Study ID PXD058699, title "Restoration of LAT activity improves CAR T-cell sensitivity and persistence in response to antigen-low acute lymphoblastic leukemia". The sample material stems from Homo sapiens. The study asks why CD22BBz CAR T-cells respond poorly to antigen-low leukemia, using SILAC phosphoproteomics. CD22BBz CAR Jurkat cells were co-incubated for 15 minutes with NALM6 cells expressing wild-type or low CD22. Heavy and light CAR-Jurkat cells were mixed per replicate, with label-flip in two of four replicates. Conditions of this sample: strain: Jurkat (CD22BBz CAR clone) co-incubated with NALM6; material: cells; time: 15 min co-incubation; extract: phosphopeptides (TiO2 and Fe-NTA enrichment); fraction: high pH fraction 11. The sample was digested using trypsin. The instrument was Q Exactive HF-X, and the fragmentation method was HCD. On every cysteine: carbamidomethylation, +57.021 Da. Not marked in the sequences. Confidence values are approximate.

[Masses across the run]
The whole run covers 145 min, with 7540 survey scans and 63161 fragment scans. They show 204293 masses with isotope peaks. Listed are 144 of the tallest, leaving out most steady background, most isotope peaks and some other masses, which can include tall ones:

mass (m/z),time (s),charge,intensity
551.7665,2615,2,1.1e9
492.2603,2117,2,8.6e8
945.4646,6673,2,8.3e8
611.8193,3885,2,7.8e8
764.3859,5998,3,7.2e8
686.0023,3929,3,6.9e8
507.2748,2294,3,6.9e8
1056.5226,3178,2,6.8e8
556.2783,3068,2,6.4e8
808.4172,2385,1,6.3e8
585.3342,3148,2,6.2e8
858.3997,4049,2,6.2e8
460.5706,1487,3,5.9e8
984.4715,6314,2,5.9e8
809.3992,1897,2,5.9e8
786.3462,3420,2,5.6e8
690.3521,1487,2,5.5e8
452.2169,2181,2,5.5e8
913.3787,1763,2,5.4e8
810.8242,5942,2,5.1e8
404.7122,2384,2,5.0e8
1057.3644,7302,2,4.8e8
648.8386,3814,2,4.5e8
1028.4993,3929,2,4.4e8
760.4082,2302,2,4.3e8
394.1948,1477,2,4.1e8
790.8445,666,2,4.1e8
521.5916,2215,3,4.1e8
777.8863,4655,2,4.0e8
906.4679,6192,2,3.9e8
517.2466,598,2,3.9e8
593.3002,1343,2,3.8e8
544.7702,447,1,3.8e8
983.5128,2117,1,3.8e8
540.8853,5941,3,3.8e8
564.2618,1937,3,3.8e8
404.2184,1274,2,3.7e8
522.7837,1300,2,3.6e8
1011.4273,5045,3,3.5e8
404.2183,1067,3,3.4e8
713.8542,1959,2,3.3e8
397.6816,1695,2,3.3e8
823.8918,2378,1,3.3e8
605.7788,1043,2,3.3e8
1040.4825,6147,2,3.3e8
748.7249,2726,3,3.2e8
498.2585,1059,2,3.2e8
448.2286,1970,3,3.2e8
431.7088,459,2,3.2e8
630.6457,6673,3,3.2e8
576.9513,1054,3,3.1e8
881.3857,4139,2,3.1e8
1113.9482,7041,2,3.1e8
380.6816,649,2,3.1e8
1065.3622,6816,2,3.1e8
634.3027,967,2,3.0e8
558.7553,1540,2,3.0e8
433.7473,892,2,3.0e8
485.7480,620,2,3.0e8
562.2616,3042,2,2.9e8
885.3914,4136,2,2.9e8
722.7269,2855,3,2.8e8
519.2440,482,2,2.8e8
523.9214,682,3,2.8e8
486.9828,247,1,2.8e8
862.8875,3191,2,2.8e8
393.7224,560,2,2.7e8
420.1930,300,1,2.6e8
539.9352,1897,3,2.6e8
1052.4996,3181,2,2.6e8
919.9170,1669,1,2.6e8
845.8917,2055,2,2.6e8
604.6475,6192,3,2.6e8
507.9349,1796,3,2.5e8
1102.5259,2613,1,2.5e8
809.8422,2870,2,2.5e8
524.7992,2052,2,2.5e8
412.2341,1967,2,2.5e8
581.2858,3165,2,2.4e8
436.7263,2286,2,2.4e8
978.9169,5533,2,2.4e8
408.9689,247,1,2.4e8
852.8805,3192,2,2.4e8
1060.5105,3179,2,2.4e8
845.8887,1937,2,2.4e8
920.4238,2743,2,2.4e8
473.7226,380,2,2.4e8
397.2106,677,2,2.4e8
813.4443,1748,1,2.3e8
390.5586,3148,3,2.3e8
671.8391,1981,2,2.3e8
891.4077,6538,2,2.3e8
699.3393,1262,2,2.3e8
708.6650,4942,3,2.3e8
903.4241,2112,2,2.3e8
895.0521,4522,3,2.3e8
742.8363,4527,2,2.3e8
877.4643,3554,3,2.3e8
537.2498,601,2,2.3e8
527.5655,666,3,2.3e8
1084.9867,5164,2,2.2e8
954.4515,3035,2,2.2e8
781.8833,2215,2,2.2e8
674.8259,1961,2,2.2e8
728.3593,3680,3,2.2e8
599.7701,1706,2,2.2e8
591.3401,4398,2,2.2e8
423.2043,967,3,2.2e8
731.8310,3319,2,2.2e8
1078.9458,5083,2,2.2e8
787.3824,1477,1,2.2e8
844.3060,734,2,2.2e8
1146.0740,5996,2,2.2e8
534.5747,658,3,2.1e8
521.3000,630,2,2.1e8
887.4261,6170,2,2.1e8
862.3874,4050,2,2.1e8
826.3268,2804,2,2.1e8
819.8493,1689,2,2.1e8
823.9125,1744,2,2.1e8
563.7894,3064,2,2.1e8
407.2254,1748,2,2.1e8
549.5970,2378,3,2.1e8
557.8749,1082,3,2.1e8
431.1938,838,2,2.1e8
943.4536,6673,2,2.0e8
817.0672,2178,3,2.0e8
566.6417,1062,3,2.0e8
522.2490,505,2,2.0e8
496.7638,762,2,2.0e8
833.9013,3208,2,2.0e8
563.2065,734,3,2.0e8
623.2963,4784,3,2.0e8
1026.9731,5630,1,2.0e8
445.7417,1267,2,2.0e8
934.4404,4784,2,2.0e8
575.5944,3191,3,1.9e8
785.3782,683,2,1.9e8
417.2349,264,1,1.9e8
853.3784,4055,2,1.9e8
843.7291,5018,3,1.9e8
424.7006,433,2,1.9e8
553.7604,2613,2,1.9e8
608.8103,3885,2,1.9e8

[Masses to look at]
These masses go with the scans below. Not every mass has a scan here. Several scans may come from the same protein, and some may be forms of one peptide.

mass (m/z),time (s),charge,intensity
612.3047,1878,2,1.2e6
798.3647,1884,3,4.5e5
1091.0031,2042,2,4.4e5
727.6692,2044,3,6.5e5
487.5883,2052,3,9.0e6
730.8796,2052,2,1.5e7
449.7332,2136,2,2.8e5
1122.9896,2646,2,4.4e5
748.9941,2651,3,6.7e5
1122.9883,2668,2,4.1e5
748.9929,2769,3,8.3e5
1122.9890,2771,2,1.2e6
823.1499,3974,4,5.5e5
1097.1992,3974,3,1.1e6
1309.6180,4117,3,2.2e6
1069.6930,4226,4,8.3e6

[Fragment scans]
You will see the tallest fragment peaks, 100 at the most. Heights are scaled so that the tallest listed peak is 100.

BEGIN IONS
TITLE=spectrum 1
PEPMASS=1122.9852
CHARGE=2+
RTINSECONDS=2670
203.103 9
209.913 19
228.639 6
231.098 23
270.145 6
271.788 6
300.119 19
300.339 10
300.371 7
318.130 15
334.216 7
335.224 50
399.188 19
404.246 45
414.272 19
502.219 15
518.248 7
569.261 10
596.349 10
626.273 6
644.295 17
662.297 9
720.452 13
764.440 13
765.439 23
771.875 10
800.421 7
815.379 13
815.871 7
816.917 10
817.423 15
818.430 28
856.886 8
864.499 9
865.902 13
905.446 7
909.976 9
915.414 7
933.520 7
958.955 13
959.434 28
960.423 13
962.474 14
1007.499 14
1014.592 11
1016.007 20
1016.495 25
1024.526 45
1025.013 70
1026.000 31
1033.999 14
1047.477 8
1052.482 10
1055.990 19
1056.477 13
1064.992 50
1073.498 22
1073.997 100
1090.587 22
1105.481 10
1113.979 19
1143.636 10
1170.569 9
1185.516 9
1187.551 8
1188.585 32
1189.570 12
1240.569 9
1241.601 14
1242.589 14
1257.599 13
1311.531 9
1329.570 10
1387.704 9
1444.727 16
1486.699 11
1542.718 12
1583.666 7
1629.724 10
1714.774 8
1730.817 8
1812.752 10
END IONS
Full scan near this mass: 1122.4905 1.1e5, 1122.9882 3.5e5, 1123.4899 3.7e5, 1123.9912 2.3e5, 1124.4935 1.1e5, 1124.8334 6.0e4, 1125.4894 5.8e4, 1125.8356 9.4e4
Explained peaks:
335.224: y3 +PSK[+4.0251]
502.219: y4 +S[+79.9663]
818.430: y7 +PSK[+4.0251]
905.446: y8 +S
962.474: y9 +G
1188.585: y11 +PE
1583.666: y14 +PMS[+79.9663]
231.098: b2 +TE
318.130: b3 +S
518.248: b5 +VT
662.297: b7 +SG
404.246: y4-98
720.452: y7-98
800.421: y7-18
864.499: y9-98
1073.498: y10-18
1090.587: y11-98
1170.569: y11-18
1257.599: y12-98
1542.718: y15-98
1629.724: y16-98
815.379: y16-98^2+
1730.817: y17-98
865.902: y17-98^2+
958.955: y19-98^2+
300.119: b3-18
399.188: b4-18
644.295: b7-18
1056.477: b11-98
1185.516: b12-98
1329.570: b14-98
1812.752: b18-98
203.103: a2
1073.997: p-98^2+
1113.979: p-18^2+
Proposed sequence: TESVTSGPMS[+79.9663]PEGSPSK[+4.0251]S[+79.9663]PSK[+4.0251] 99%
Source protein: Beta-adducin (ADD2, P35612)

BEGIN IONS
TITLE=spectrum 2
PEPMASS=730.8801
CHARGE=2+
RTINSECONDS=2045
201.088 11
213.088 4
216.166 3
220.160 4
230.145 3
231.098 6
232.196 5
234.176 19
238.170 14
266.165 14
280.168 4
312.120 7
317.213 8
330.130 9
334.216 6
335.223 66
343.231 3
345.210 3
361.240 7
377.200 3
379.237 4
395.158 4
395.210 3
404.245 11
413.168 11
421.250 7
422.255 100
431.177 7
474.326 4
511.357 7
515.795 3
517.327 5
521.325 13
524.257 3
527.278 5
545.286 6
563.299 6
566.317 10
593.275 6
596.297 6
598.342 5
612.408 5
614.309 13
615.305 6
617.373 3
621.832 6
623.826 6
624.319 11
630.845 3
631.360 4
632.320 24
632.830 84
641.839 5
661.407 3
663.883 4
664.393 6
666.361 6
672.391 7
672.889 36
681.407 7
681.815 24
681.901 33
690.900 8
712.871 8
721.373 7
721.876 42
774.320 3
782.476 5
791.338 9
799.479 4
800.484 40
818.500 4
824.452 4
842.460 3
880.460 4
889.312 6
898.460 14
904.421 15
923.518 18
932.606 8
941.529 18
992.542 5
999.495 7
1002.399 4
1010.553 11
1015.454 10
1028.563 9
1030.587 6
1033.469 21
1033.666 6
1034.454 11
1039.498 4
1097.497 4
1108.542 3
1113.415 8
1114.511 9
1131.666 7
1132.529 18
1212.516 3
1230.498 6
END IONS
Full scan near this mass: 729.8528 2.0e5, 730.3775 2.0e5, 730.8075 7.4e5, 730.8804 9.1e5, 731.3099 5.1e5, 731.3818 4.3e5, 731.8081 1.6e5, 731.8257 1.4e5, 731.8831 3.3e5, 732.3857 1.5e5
Explained peaks:
238.170: y2 +SK[+4.0251]
335.223: y3 +P
422.255: y4 +S
521.325: y5 +V
898.460: y8 +S[+79.9663]PL
1030.587: y9 +K[+4.0251]
515.795: y9^2+
566.317: y10^2+ +T
630.845: y11^2+ +E
666.361: y12^2+ +A
201.088: b2 +EA
330.130: b3 +E
431.177: b4 +T
563.299: b5 +K[+4.0251]
1039.498: b9
220.160: y2-18
317.213: y3-18
404.245: y4-18
800.484: y8-98
932.606: y9-98
517.327: y10-98^2+
621.832: y11-18^2+
312.120: b3-18
413.168: b4-18
545.286: b5-18
632.320: b6-98
842.460: b8-98
941.529: b9-98
1028.563: b10-98
721.876: p-18^2+
213.088: internal ET-18
216.166: internal TK[+4.0251]-18
231.098: internal ET
234.176: internal TK[+4.0251]
Proposed sequence: EAETK[+4.0251]S[+79.9663]PLVSPSK[+4.0251] 99%
Source protein: Beta-adducin (ADD2, P35612)

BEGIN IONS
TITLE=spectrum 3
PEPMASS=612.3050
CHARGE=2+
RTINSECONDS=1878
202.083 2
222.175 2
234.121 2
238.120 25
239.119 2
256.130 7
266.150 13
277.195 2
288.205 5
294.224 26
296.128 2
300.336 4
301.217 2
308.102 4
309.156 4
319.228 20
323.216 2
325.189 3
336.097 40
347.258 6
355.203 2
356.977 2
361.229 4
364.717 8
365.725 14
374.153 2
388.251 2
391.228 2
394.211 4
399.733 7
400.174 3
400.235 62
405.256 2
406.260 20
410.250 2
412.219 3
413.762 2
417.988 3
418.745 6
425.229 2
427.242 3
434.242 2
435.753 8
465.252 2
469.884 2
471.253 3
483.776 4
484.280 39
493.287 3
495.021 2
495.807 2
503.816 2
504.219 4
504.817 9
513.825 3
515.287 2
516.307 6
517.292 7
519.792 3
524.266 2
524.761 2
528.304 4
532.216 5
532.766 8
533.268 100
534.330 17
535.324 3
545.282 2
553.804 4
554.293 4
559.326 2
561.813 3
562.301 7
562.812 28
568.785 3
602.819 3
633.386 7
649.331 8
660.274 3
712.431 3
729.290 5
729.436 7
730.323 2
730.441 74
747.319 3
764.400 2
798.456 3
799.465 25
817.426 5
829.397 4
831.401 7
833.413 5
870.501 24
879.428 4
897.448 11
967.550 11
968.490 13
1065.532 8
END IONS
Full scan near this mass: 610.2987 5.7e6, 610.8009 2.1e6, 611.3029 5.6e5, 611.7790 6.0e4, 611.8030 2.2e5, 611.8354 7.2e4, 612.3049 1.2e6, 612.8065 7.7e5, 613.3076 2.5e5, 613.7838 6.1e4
Explained peaks:
222.175: y2 +AK[+4.0251]
319.228: y3 +P
406.260: y4 +S
633.386: y6 +VQ
730.441: y7 +P
365.725: y7^2+
897.448: y8 +S[+79.9663]
1065.532: y10 +PA
533.268: y10^2+
568.785: y11^2+ +A
256.130: b3 +SAP
301.217: y3-18
388.251: y4-18
516.307: y5-18
517.292: y5-17
712.431: y7-18
799.465: y8-98
879.428: y8-18
400.235: y8-98^2+
870.501: y9-98
435.753: y9-98^2+
967.550: y10-98
484.280: y10-98^2+
524.266: y10-18^2+
524.761: y10-17^2+
519.792: y11-98^2+
238.120: b3-18
309.156: b4-18
325.189: internal PVQ
336.097: internal PAS[+79.9663]
412.219: internal PVQS
532.216: internal PAS[+79.9663]PV
660.274: internal PAS[+79.9663]PVQ
Proposed sequence: SAPAS[+79.9663]PVQSPAK[+4.0251] 99%
Source protein: Beta-adducin (ADD2, P35612)

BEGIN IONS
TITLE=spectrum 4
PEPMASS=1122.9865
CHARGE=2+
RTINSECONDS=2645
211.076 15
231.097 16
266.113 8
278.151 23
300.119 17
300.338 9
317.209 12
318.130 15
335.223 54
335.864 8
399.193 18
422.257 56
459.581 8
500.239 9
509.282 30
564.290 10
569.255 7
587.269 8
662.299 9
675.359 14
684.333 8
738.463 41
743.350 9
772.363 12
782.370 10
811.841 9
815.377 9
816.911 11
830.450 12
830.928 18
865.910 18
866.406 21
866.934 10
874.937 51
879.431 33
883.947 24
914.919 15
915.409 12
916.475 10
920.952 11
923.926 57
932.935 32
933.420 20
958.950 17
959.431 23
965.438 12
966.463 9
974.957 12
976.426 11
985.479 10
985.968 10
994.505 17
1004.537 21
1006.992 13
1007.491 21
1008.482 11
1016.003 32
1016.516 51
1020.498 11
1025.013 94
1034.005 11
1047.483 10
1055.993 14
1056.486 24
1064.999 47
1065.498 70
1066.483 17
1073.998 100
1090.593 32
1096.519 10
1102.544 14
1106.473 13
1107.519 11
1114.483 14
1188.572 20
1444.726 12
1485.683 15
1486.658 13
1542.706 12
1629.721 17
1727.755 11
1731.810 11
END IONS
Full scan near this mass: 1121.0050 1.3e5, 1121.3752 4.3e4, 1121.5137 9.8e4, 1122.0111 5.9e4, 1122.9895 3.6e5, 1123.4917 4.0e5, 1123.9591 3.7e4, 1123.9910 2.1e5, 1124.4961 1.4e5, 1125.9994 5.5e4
Same precursor as scan 1 and at about the same time. A modification may sit on another residue here, which would move the fragments between the two sites. The peaks in common include that scan's b2, b3, b7, y3 and y11.
Explained peaks:
335.223: y3 +PSK[+4.0251]
422.257: y4 +S
738.463: y7 +PSK[+4.0251]
1188.572: y11
231.097: b2 +TE
318.130: b3 +S
662.299: b7
317.209: y3-18
1090.593: y11-98
1485.683: y14-98
743.350: y14-98^2+
1542.706: y15-98
811.841: y15-18^2+
815.377: y16-98^2+
958.950: y19-98^2+
300.119: b3-18
399.193: b4-18
500.239: b5-18
587.269: b6-18
1073.998: p-98^2+
Proposed sequence: TESVTSGPMS[+79.9663]PEGS[+79.9663]PSK[+4.0251]SPSK[+4.0251] 99%
Source protein: Beta-adducin (ADD2, P35612)

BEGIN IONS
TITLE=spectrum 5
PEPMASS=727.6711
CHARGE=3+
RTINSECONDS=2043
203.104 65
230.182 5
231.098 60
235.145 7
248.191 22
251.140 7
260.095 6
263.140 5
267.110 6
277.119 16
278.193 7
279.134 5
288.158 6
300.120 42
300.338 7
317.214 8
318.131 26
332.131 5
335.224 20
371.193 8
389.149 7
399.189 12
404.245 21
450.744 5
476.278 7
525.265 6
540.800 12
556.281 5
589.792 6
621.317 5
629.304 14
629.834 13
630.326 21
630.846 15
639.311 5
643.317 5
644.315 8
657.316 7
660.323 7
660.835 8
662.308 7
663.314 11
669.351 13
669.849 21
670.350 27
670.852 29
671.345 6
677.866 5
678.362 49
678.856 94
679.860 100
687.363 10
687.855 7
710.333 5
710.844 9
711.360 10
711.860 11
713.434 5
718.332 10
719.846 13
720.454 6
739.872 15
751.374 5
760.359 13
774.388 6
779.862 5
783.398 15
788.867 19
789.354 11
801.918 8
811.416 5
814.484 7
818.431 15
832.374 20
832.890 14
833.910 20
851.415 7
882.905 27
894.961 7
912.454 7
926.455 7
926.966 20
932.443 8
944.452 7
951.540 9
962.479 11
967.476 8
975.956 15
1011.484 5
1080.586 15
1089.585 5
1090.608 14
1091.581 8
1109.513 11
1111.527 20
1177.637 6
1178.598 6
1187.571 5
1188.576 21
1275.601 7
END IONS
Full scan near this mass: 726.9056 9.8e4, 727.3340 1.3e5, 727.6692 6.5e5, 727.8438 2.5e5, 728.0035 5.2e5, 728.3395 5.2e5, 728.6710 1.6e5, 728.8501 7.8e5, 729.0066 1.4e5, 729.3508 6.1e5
Against scan 1, the neutral mass is about 63.96 Da lighter. The peaks in common include scan 1's b2, b3, b7, y3, y7, y9 and y11.
Explained peaks:
335.224: y3 +PSK[+4.0251]
818.431: y7
962.479: y9 +GS
1188.576: y11 +PE
1275.601: y12 +S
760.359: y14^2+ +PM[+15.9949]
788.867: y15^2+ +G
832.374: y16^2+ +S
882.905: y17^2+ +T
932.443: y18^2+ +V
975.956: y19^2+ +S
231.098: b2 +TE
318.131: b3 +S
662.308: b7
317.214: y3-18
404.245: y4-98
720.454: y7-98
1090.608: y11-98
1177.637: y12-98
629.304: y12-18^2+
711.360: y14-98^2+
739.872: y15-98^2+
779.862: y15-18^2+
783.398: y16-98^2+
833.910: y17-98^2+
926.966: y19-98^2+
300.120: b3-18
399.189: b4-18
203.104: a2
288.158: internal SVT
332.131: internal PM[+15.9949]S
389.149: internal SGPM[+15.9949]
711.860: y14-98^2+ isotope
Proposed sequence: TESVTSGPM[+15.9949]SPEGSPSK[+4.0251]S[+79.9663]PSK[+4.0251] 90%; TESVTSGPM[+15.9949]SPEGSPS[+79.9663]K[+4.0251]SPSK[+4.0251] 5%
Too few site-determining ions to place the modification firmly.
Source protein: Beta-adducin (ADD2, P35612)

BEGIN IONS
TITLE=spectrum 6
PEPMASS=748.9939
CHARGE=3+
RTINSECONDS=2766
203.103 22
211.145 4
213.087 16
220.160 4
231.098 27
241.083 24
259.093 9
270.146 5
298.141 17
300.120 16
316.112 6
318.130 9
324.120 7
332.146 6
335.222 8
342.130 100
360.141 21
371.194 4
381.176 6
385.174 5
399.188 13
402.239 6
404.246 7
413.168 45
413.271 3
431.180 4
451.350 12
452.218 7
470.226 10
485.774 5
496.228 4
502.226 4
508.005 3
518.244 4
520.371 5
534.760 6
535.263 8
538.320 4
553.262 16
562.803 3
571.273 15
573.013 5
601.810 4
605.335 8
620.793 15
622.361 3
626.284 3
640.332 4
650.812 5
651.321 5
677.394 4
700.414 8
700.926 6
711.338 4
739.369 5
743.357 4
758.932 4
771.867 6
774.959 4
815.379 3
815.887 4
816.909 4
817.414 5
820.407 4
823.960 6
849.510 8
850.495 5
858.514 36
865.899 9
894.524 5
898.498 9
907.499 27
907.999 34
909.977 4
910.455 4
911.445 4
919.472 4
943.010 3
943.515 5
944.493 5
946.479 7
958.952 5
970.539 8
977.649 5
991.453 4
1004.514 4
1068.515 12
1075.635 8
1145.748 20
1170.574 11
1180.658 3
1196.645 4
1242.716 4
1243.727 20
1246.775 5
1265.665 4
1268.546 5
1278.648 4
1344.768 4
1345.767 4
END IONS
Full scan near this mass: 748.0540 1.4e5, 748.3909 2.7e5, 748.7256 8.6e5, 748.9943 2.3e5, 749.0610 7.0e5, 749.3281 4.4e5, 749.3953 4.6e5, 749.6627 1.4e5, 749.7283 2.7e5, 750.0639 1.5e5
The same neutral mass as scan 4, at another charge, but 2 min later. A modification may sit on another residue here, which would move the fragments between the two sites. The peaks in common include that scan's b2, b3 and y3.
Explained peaks:
335.222: y3 +PSK[+4.0251]
502.226: y4 +S[+79.9663]
1268.546: y11
231.098: b2 +TE
318.130: b3 +S
518.244: b5 +VT
220.160: y2-18
404.246: y4-98
1170.574: y11-98
743.357: y14-98^2+
771.867: y15-98^2+
815.379: y16-98^2+
865.899: y17-98^2+
958.952: y19-98^2+
213.087: b2-18
300.120: b3-18
399.188: b4-18
203.103: a2
815.887: y16-98^2+ isotope
Proposed sequence: TESVTSGPMSPEGS[+79.9663]PSK[+4.0251]S[+79.9663]PSK[+4.0251] 70%; TESVTSGPMSPEGSPS[+79.9663]K[+4.0251]S[+79.9663]PSK[+4.0251] 15%; another sequence or form 15%
Too few site-determining ions to place the modification firmly.
Source protein: Beta-adducin (ADD2, P35612)

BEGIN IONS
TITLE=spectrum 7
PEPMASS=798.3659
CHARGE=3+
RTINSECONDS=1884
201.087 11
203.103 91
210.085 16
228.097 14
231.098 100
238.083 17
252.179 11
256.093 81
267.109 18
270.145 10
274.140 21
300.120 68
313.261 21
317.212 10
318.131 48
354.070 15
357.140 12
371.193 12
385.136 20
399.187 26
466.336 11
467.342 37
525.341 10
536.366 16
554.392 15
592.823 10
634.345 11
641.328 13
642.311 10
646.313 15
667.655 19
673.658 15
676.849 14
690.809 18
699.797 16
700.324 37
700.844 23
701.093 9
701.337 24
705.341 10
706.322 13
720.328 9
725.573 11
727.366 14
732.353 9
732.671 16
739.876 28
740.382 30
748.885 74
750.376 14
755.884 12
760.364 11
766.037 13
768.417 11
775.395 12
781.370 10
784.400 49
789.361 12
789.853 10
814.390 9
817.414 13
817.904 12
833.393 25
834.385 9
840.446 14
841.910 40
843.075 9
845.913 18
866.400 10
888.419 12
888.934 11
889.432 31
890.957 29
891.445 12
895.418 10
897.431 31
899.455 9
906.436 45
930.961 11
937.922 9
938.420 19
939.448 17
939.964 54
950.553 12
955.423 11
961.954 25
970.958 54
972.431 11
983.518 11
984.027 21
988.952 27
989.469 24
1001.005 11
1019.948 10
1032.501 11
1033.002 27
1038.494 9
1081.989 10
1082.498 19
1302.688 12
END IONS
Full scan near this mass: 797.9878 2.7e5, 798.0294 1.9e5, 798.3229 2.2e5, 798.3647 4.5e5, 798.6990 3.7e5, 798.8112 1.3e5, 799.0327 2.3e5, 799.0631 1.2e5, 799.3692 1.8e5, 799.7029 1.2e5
Relative to scan 5, this peptide measures about 212.08 Da heavier. The peaks in common include scan 5's b2 and b3. Moved by the same mass, divided by the ion's charge: that scan's y14^2+ to 866.400 (y15^2+ here), y16^2+ to 938.420 (y17^2+ here), y17^2+ to 988.952 (y18^2+ here), y18^2+ to 1038.494 (y19^2+ here), y19^2+ to 1081.989 (y20^2+ here).
Explained peaks:
467.342: y4
634.345: y5 +S[+79.9663]
950.553: y8 +PSK[+4.0251]
700.844: y12^2+
866.400: y15^2+ +PM[+15.9949]S
938.420: y17^2+ +SG
988.952: y18^2+ +T
1038.494: y19^2+ +V
1081.989: y20^2+ +S
231.098: b2 +TE
318.131: b3 +S
536.366: y5-98
1302.688: y12-98
817.414: y15-98^2+
845.913: y16-98^2+
889.432: y17-98^2+
939.964: y18-98^2+
1033.002: y20-98^2+
300.120: b3-18
399.187: b4-18
203.103: a2
317.212: internal PSK[+4.0251]
354.070: internal EGS[+79.9663]
1082.498: y20^2+ isotope
Proposed sequence: TESVTSGPM[+15.9949]SPEGS[+79.9663]PSK[+4.0251]S[+79.9663]PSK[+4.0251]K[+4.0251] 85%; another sequence or form 15%
Source protein: Beta-adducin (ADD2, P35612)

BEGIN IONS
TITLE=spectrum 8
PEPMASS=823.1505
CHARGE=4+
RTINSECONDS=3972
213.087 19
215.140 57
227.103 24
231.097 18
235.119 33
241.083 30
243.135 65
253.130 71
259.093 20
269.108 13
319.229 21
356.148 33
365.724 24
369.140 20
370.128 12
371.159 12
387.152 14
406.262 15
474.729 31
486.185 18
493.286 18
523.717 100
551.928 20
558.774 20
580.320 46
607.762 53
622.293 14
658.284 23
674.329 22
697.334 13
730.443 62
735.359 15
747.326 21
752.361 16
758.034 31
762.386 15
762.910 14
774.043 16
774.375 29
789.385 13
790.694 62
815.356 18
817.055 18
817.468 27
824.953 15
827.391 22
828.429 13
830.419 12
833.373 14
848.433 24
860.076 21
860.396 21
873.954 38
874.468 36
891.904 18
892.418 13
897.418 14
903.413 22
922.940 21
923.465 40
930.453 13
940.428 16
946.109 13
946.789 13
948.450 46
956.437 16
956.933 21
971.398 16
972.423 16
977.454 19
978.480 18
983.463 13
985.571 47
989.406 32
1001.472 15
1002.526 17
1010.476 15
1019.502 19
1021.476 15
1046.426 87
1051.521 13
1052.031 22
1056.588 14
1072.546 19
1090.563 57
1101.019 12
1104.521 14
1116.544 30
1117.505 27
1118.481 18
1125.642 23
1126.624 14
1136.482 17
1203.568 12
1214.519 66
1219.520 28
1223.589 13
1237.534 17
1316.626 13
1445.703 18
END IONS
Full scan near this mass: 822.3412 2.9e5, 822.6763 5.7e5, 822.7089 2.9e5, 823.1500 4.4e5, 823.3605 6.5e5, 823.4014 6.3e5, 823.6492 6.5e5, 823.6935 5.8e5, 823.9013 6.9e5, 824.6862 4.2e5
Relative to scan 3, this peptide measures about 2065.98 Da heavier. Recurring here: that scan's y3, y4, y7 and y7^2+.
Explained peaks:
319.229: y3 +PAK[+4.0251]
406.262: y4 +S
730.443: y7 +PVQ
365.724: y7^2+
817.468: y8 +S
985.571: y10 +PA
493.286: y10^2+
1056.588: y11 +A
1223.589: y12 +S[+79.9663]
922.940: y18^2+
243.135: b2 +LE
1019.502: b9
1090.563: b10 +A
1316.626: b12 +PE
1445.703: b13 +E
1117.505: b20^2+
1125.642: y12-98
873.954: y18-98^2+
1051.521: y21-98^2+
1072.546: b10-18
215.140: a2
356.148: internal PEE
622.293: internal PGS[+79.9663]PAK[+4.0251]
1052.031: y21-98^2+ isotope
Proposed sequence: LELDGEK[+4.0251]ETAPEEPGS[+79.9663]PAK[+4.0251]S[+79.9663]APASPVQSPAK[+4.0251] 90%
Source protein: Beta-adducin (ADD2, P35612)

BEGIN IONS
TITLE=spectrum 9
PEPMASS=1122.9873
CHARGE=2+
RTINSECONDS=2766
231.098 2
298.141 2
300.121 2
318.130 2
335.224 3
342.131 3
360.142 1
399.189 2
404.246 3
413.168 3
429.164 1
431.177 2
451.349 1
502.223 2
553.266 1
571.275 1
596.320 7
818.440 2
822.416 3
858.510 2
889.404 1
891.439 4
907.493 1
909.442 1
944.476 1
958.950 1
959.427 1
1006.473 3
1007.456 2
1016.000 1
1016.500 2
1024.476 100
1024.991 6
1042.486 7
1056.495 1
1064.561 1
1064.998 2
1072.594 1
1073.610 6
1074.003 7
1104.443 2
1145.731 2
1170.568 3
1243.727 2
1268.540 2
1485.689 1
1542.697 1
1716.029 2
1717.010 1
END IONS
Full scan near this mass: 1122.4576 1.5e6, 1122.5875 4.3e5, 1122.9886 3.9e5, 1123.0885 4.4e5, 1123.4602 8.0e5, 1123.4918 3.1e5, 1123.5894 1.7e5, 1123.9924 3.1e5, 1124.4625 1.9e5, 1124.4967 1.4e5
Same precursor as scan 4, but 2 min later. A modification may sit on another residue here, which would move the fragments between the two sites. The peaks in common include scan 4's b2, b3 and y3.
Explained peaks:
335.224: y3 +PSK[+4.0251]
502.223: y4 +S[+79.9663]
1268.540: y11
231.098: b2 +TE
318.130: b3 +S
404.246: y4-98
944.476: y9-98
1170.568: y11-98
1485.689: y14-98
958.950: y19-98^2+
300.121: b3-18
399.189: b4-18
1074.003: p-98^2+
Proposed sequence: TESVTSGPMSPEGS[+79.9663]PSK[+4.0251]S[+79.9663]PSK[+4.0251] 85%; TESVTSGPMSPEGSPS[+79.9663]K[+4.0251]S[+79.9663]PSK[+4.0251] 5%
Too few site-determining ions to place the modification firmly.
Source protein: Beta-adducin (ADD2, P35612)

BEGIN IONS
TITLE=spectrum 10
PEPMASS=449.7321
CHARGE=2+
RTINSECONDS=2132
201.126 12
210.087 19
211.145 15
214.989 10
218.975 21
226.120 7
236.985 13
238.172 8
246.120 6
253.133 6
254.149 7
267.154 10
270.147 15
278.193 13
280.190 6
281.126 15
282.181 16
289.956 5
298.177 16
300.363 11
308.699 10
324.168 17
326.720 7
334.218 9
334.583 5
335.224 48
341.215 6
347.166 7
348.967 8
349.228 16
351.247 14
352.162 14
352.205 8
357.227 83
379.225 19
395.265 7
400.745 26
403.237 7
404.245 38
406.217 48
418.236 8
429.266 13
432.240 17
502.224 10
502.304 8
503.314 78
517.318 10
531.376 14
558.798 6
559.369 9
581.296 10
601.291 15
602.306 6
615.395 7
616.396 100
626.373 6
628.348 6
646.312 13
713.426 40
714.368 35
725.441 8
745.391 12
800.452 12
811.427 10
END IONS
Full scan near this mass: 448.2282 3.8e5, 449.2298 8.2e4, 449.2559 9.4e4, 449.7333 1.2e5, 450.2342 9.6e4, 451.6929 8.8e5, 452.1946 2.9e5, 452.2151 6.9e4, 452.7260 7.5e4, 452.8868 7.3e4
Explained peaks:
238.172: y2 +SK[+4.0251]
335.224: y3 +P
502.224: y4 +S[+79.9663]
601.291: y5 +V
714.368: y6 +L
811.427: y7 +P
406.217: y7^2+
298.177: b3 +SPL
404.245: y4-98
503.314: y5-98
616.396: y6-98
308.699: y6-98^2+
357.227: y7-98^2+
400.745: p-98^2+
211.145: internal PL
Proposed sequence: SPLVS[+79.9663]PSK[+4.0251] 98%
Source protein: Beta-adducin (ADD2, P35612)

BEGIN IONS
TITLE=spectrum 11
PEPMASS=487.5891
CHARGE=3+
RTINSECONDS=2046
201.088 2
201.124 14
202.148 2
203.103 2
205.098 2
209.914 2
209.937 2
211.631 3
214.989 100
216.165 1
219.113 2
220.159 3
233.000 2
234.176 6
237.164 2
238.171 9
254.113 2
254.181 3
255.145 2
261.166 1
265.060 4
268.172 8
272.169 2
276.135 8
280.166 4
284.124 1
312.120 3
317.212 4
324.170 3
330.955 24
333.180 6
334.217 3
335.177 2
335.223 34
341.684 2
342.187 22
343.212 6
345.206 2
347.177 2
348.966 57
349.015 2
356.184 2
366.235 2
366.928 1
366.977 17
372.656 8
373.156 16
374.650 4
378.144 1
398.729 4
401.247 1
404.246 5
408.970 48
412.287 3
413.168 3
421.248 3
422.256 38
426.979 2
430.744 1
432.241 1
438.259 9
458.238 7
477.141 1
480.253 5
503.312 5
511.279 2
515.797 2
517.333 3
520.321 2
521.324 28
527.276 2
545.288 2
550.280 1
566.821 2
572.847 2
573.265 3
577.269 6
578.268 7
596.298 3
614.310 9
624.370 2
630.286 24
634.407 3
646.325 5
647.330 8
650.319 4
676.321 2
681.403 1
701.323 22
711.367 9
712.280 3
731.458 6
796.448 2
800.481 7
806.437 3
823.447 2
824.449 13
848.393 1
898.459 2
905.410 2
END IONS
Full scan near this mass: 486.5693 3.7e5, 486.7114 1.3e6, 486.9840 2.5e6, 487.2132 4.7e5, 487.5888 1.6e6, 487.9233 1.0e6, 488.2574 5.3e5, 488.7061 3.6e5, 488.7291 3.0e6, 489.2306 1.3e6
The same neutral mass as scan 2, in a different charge state and at about the same time. Shared peaks include that scan's b2, y2, y3, y4, y5, y8 and y9^2+.
Explained peaks:
238.171: y2 +SK[+4.0251]
335.223: y3 +P
422.256: y4 +S
211.631: y4^2+
521.324: y5 +V
261.166: y5^2+
634.407: y6 +L
731.458: y7 +P
366.235: y7^2+
898.459: y8 +S[+79.9663]
515.797: y9^2+ +K[+4.0251]
201.088: b2 +EA
220.159: y2-18
317.212: y3-18
404.246: y4-18
503.312: y5-18
800.481: y8-98
517.333: y10-98^2+
312.120: b3-18
413.168: b4-18
545.288: b5-18
712.280: b6-18
378.144: internal S[+79.9663]PL
Proposed sequence: EAETK[+4.0251]S[+79.9663]PLVSPSK[+4.0251] 98%
Source protein: Beta-adducin (ADD2, P35612)

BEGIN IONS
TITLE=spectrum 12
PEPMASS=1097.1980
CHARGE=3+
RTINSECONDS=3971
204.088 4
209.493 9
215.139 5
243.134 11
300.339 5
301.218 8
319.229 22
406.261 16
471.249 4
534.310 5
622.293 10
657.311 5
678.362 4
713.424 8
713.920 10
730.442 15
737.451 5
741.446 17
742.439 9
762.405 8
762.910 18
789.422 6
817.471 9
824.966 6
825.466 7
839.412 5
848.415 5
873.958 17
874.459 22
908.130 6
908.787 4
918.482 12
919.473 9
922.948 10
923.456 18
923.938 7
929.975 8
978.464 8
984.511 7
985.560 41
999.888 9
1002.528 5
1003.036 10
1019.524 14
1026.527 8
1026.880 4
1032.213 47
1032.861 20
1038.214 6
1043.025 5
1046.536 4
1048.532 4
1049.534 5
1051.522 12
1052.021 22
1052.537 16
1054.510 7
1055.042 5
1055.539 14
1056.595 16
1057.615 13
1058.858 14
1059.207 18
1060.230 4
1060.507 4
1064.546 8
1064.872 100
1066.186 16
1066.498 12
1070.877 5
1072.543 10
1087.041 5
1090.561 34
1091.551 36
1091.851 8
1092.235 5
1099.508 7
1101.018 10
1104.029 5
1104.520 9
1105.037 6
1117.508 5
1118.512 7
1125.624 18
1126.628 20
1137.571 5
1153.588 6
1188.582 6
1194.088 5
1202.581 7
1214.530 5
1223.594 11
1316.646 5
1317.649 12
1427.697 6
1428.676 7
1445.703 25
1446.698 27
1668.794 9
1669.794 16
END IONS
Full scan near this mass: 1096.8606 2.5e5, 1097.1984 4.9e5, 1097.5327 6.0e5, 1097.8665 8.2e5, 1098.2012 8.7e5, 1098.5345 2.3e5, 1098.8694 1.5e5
Same neutral mass as scan 8, in a different charge state and at about the same time. The peaks in common include that scan's y3, y4, y7, y8, y10, y11, y12 and y18^2+.
Explained peaks:
319.229: y3 +PAK[+4.0251]
406.261: y4 +S
534.310: y5 +Q
730.442: y7 +PV
817.471: y8 +S
985.560: y10 +PA
1056.595: y11 +A
1223.594: y12 +S[+79.9663]
678.362: y13^2+ +K[+4.0251]
762.405: y15^2+ +PA
922.948: y18^2+ +PGS[+79.9663]
243.134: b2 +LE
471.249: b4 +LD
657.311: b6 +GE
789.422: b7 +K[+4.0251]
918.482: b8 +E
1019.524: b9 +T
1090.561: b10 +A
1316.646: b12 +PE
1445.703: b13 +E
1117.508: b20^2+
301.218: y3-18
713.424: y7-17
1125.624: y12-98
873.958: y18-98^2+
978.464: y19-18^2+
1051.522: y21-98^2+
1087.041: y22-98^2+
1137.571: y23-98^2+
1072.543: b10-18
1427.697: b13-18
1428.676: b13-17
1668.794: b16-98
1104.029: b21-98^2+
215.139: a2
1064.546: p-98^3+
622.293: internal PGS[+79.9663]PAK[+4.0251]
874.459: y18-98^2+ isotope
923.456: y18^2+ isotope
1052.021: y21-98^2+ isotope
1126.628: y12-98 isotope
1446.698: b13 isotope
1669.794: b16-98 isotope
Proposed sequence: LELDGEK[+4.0251]ETAPEEPGS[+79.9663]PAK[+4.0251]S[+79.9663]APASPVQSPAK[+4.0251] 99%
Source protein: Beta-adducin (ADD2, P35612)

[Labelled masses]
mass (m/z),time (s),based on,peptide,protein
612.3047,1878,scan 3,SAPAS[+79.9663]PVQSPAK[+4.0251],ADD2
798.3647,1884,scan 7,TESVTSGPM[+15.9949]SPEGS[+79.9663]PSK[+4.0251]S[+79.9663]PSK[+4.0251]K[+4.0251],ADD2
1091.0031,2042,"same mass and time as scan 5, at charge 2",TESVTSGPM[+15.9949]SPEGSPSK[+4.0251]S[+79.9663]PSK[+4.0251] (site uncertain),ADD2
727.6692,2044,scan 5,TESVTSGPM[+15.9949]SPEGSPSK[+4.0251]S[+79.9663]PSK[+4.0251] (site uncertain),ADD2
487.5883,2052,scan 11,EAETK[+4.0251]S[+79.9663]PLVSPSK[+4.0251],ADD2
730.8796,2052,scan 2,EAETK[+4.0251]S[+79.9663]PLVSPSK[+4.0251],ADD2
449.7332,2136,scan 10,SPLVS[+79.9663]PSK[+4.0251],ADD2
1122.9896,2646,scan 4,TESVTSGPMS[+79.9663]PEGS[+79.9663]PSK[+4.0251]SPSK[+4.0251],ADD2
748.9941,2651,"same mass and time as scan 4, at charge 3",TESVTSGPMS[+79.9663]PEGS[+79.9663]PSK[+4.0251]SPSK[+4.0251],ADD2
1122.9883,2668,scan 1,TESVTSGPMS[+79.9663]PEGSPSK[+4.0251]S[+79.9663]PSK[+4.0251],ADD2
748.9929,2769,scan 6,TESVTSGPMSPEGS[+79.9663]PSK[+4.0251]S[+79.9663]PSK[+4.0251] (site uncertain),ADD2
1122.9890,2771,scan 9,TESVTSGPMSPEGS[+79.9663]PSK[+4.0251]S[+79.9663]PSK[+4.0251] (site uncertain),ADD2
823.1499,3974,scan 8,LELDGEK[+4.0251]ETAPEEPGS[+79.9663]PAK[+4.0251]S[+79.9663]APASPVQSPAK[+4.0251],ADD2
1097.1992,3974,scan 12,LELDGEK[+4.0251]ETAPEEPGS[+79.9663]PAK[+4.0251]S[+79.9663]APASPVQSPAK[+4.0251],ADD2
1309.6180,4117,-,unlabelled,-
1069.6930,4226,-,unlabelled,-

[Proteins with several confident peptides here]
- Scans 1, 2, 3, 4, 5, 6, 7, 8, 9, 10, 11 and 12: 6 peptides of Beta-adducin (ADD2, P35612). These scans cover residues 577-620 and 684-705 of its 726 residues.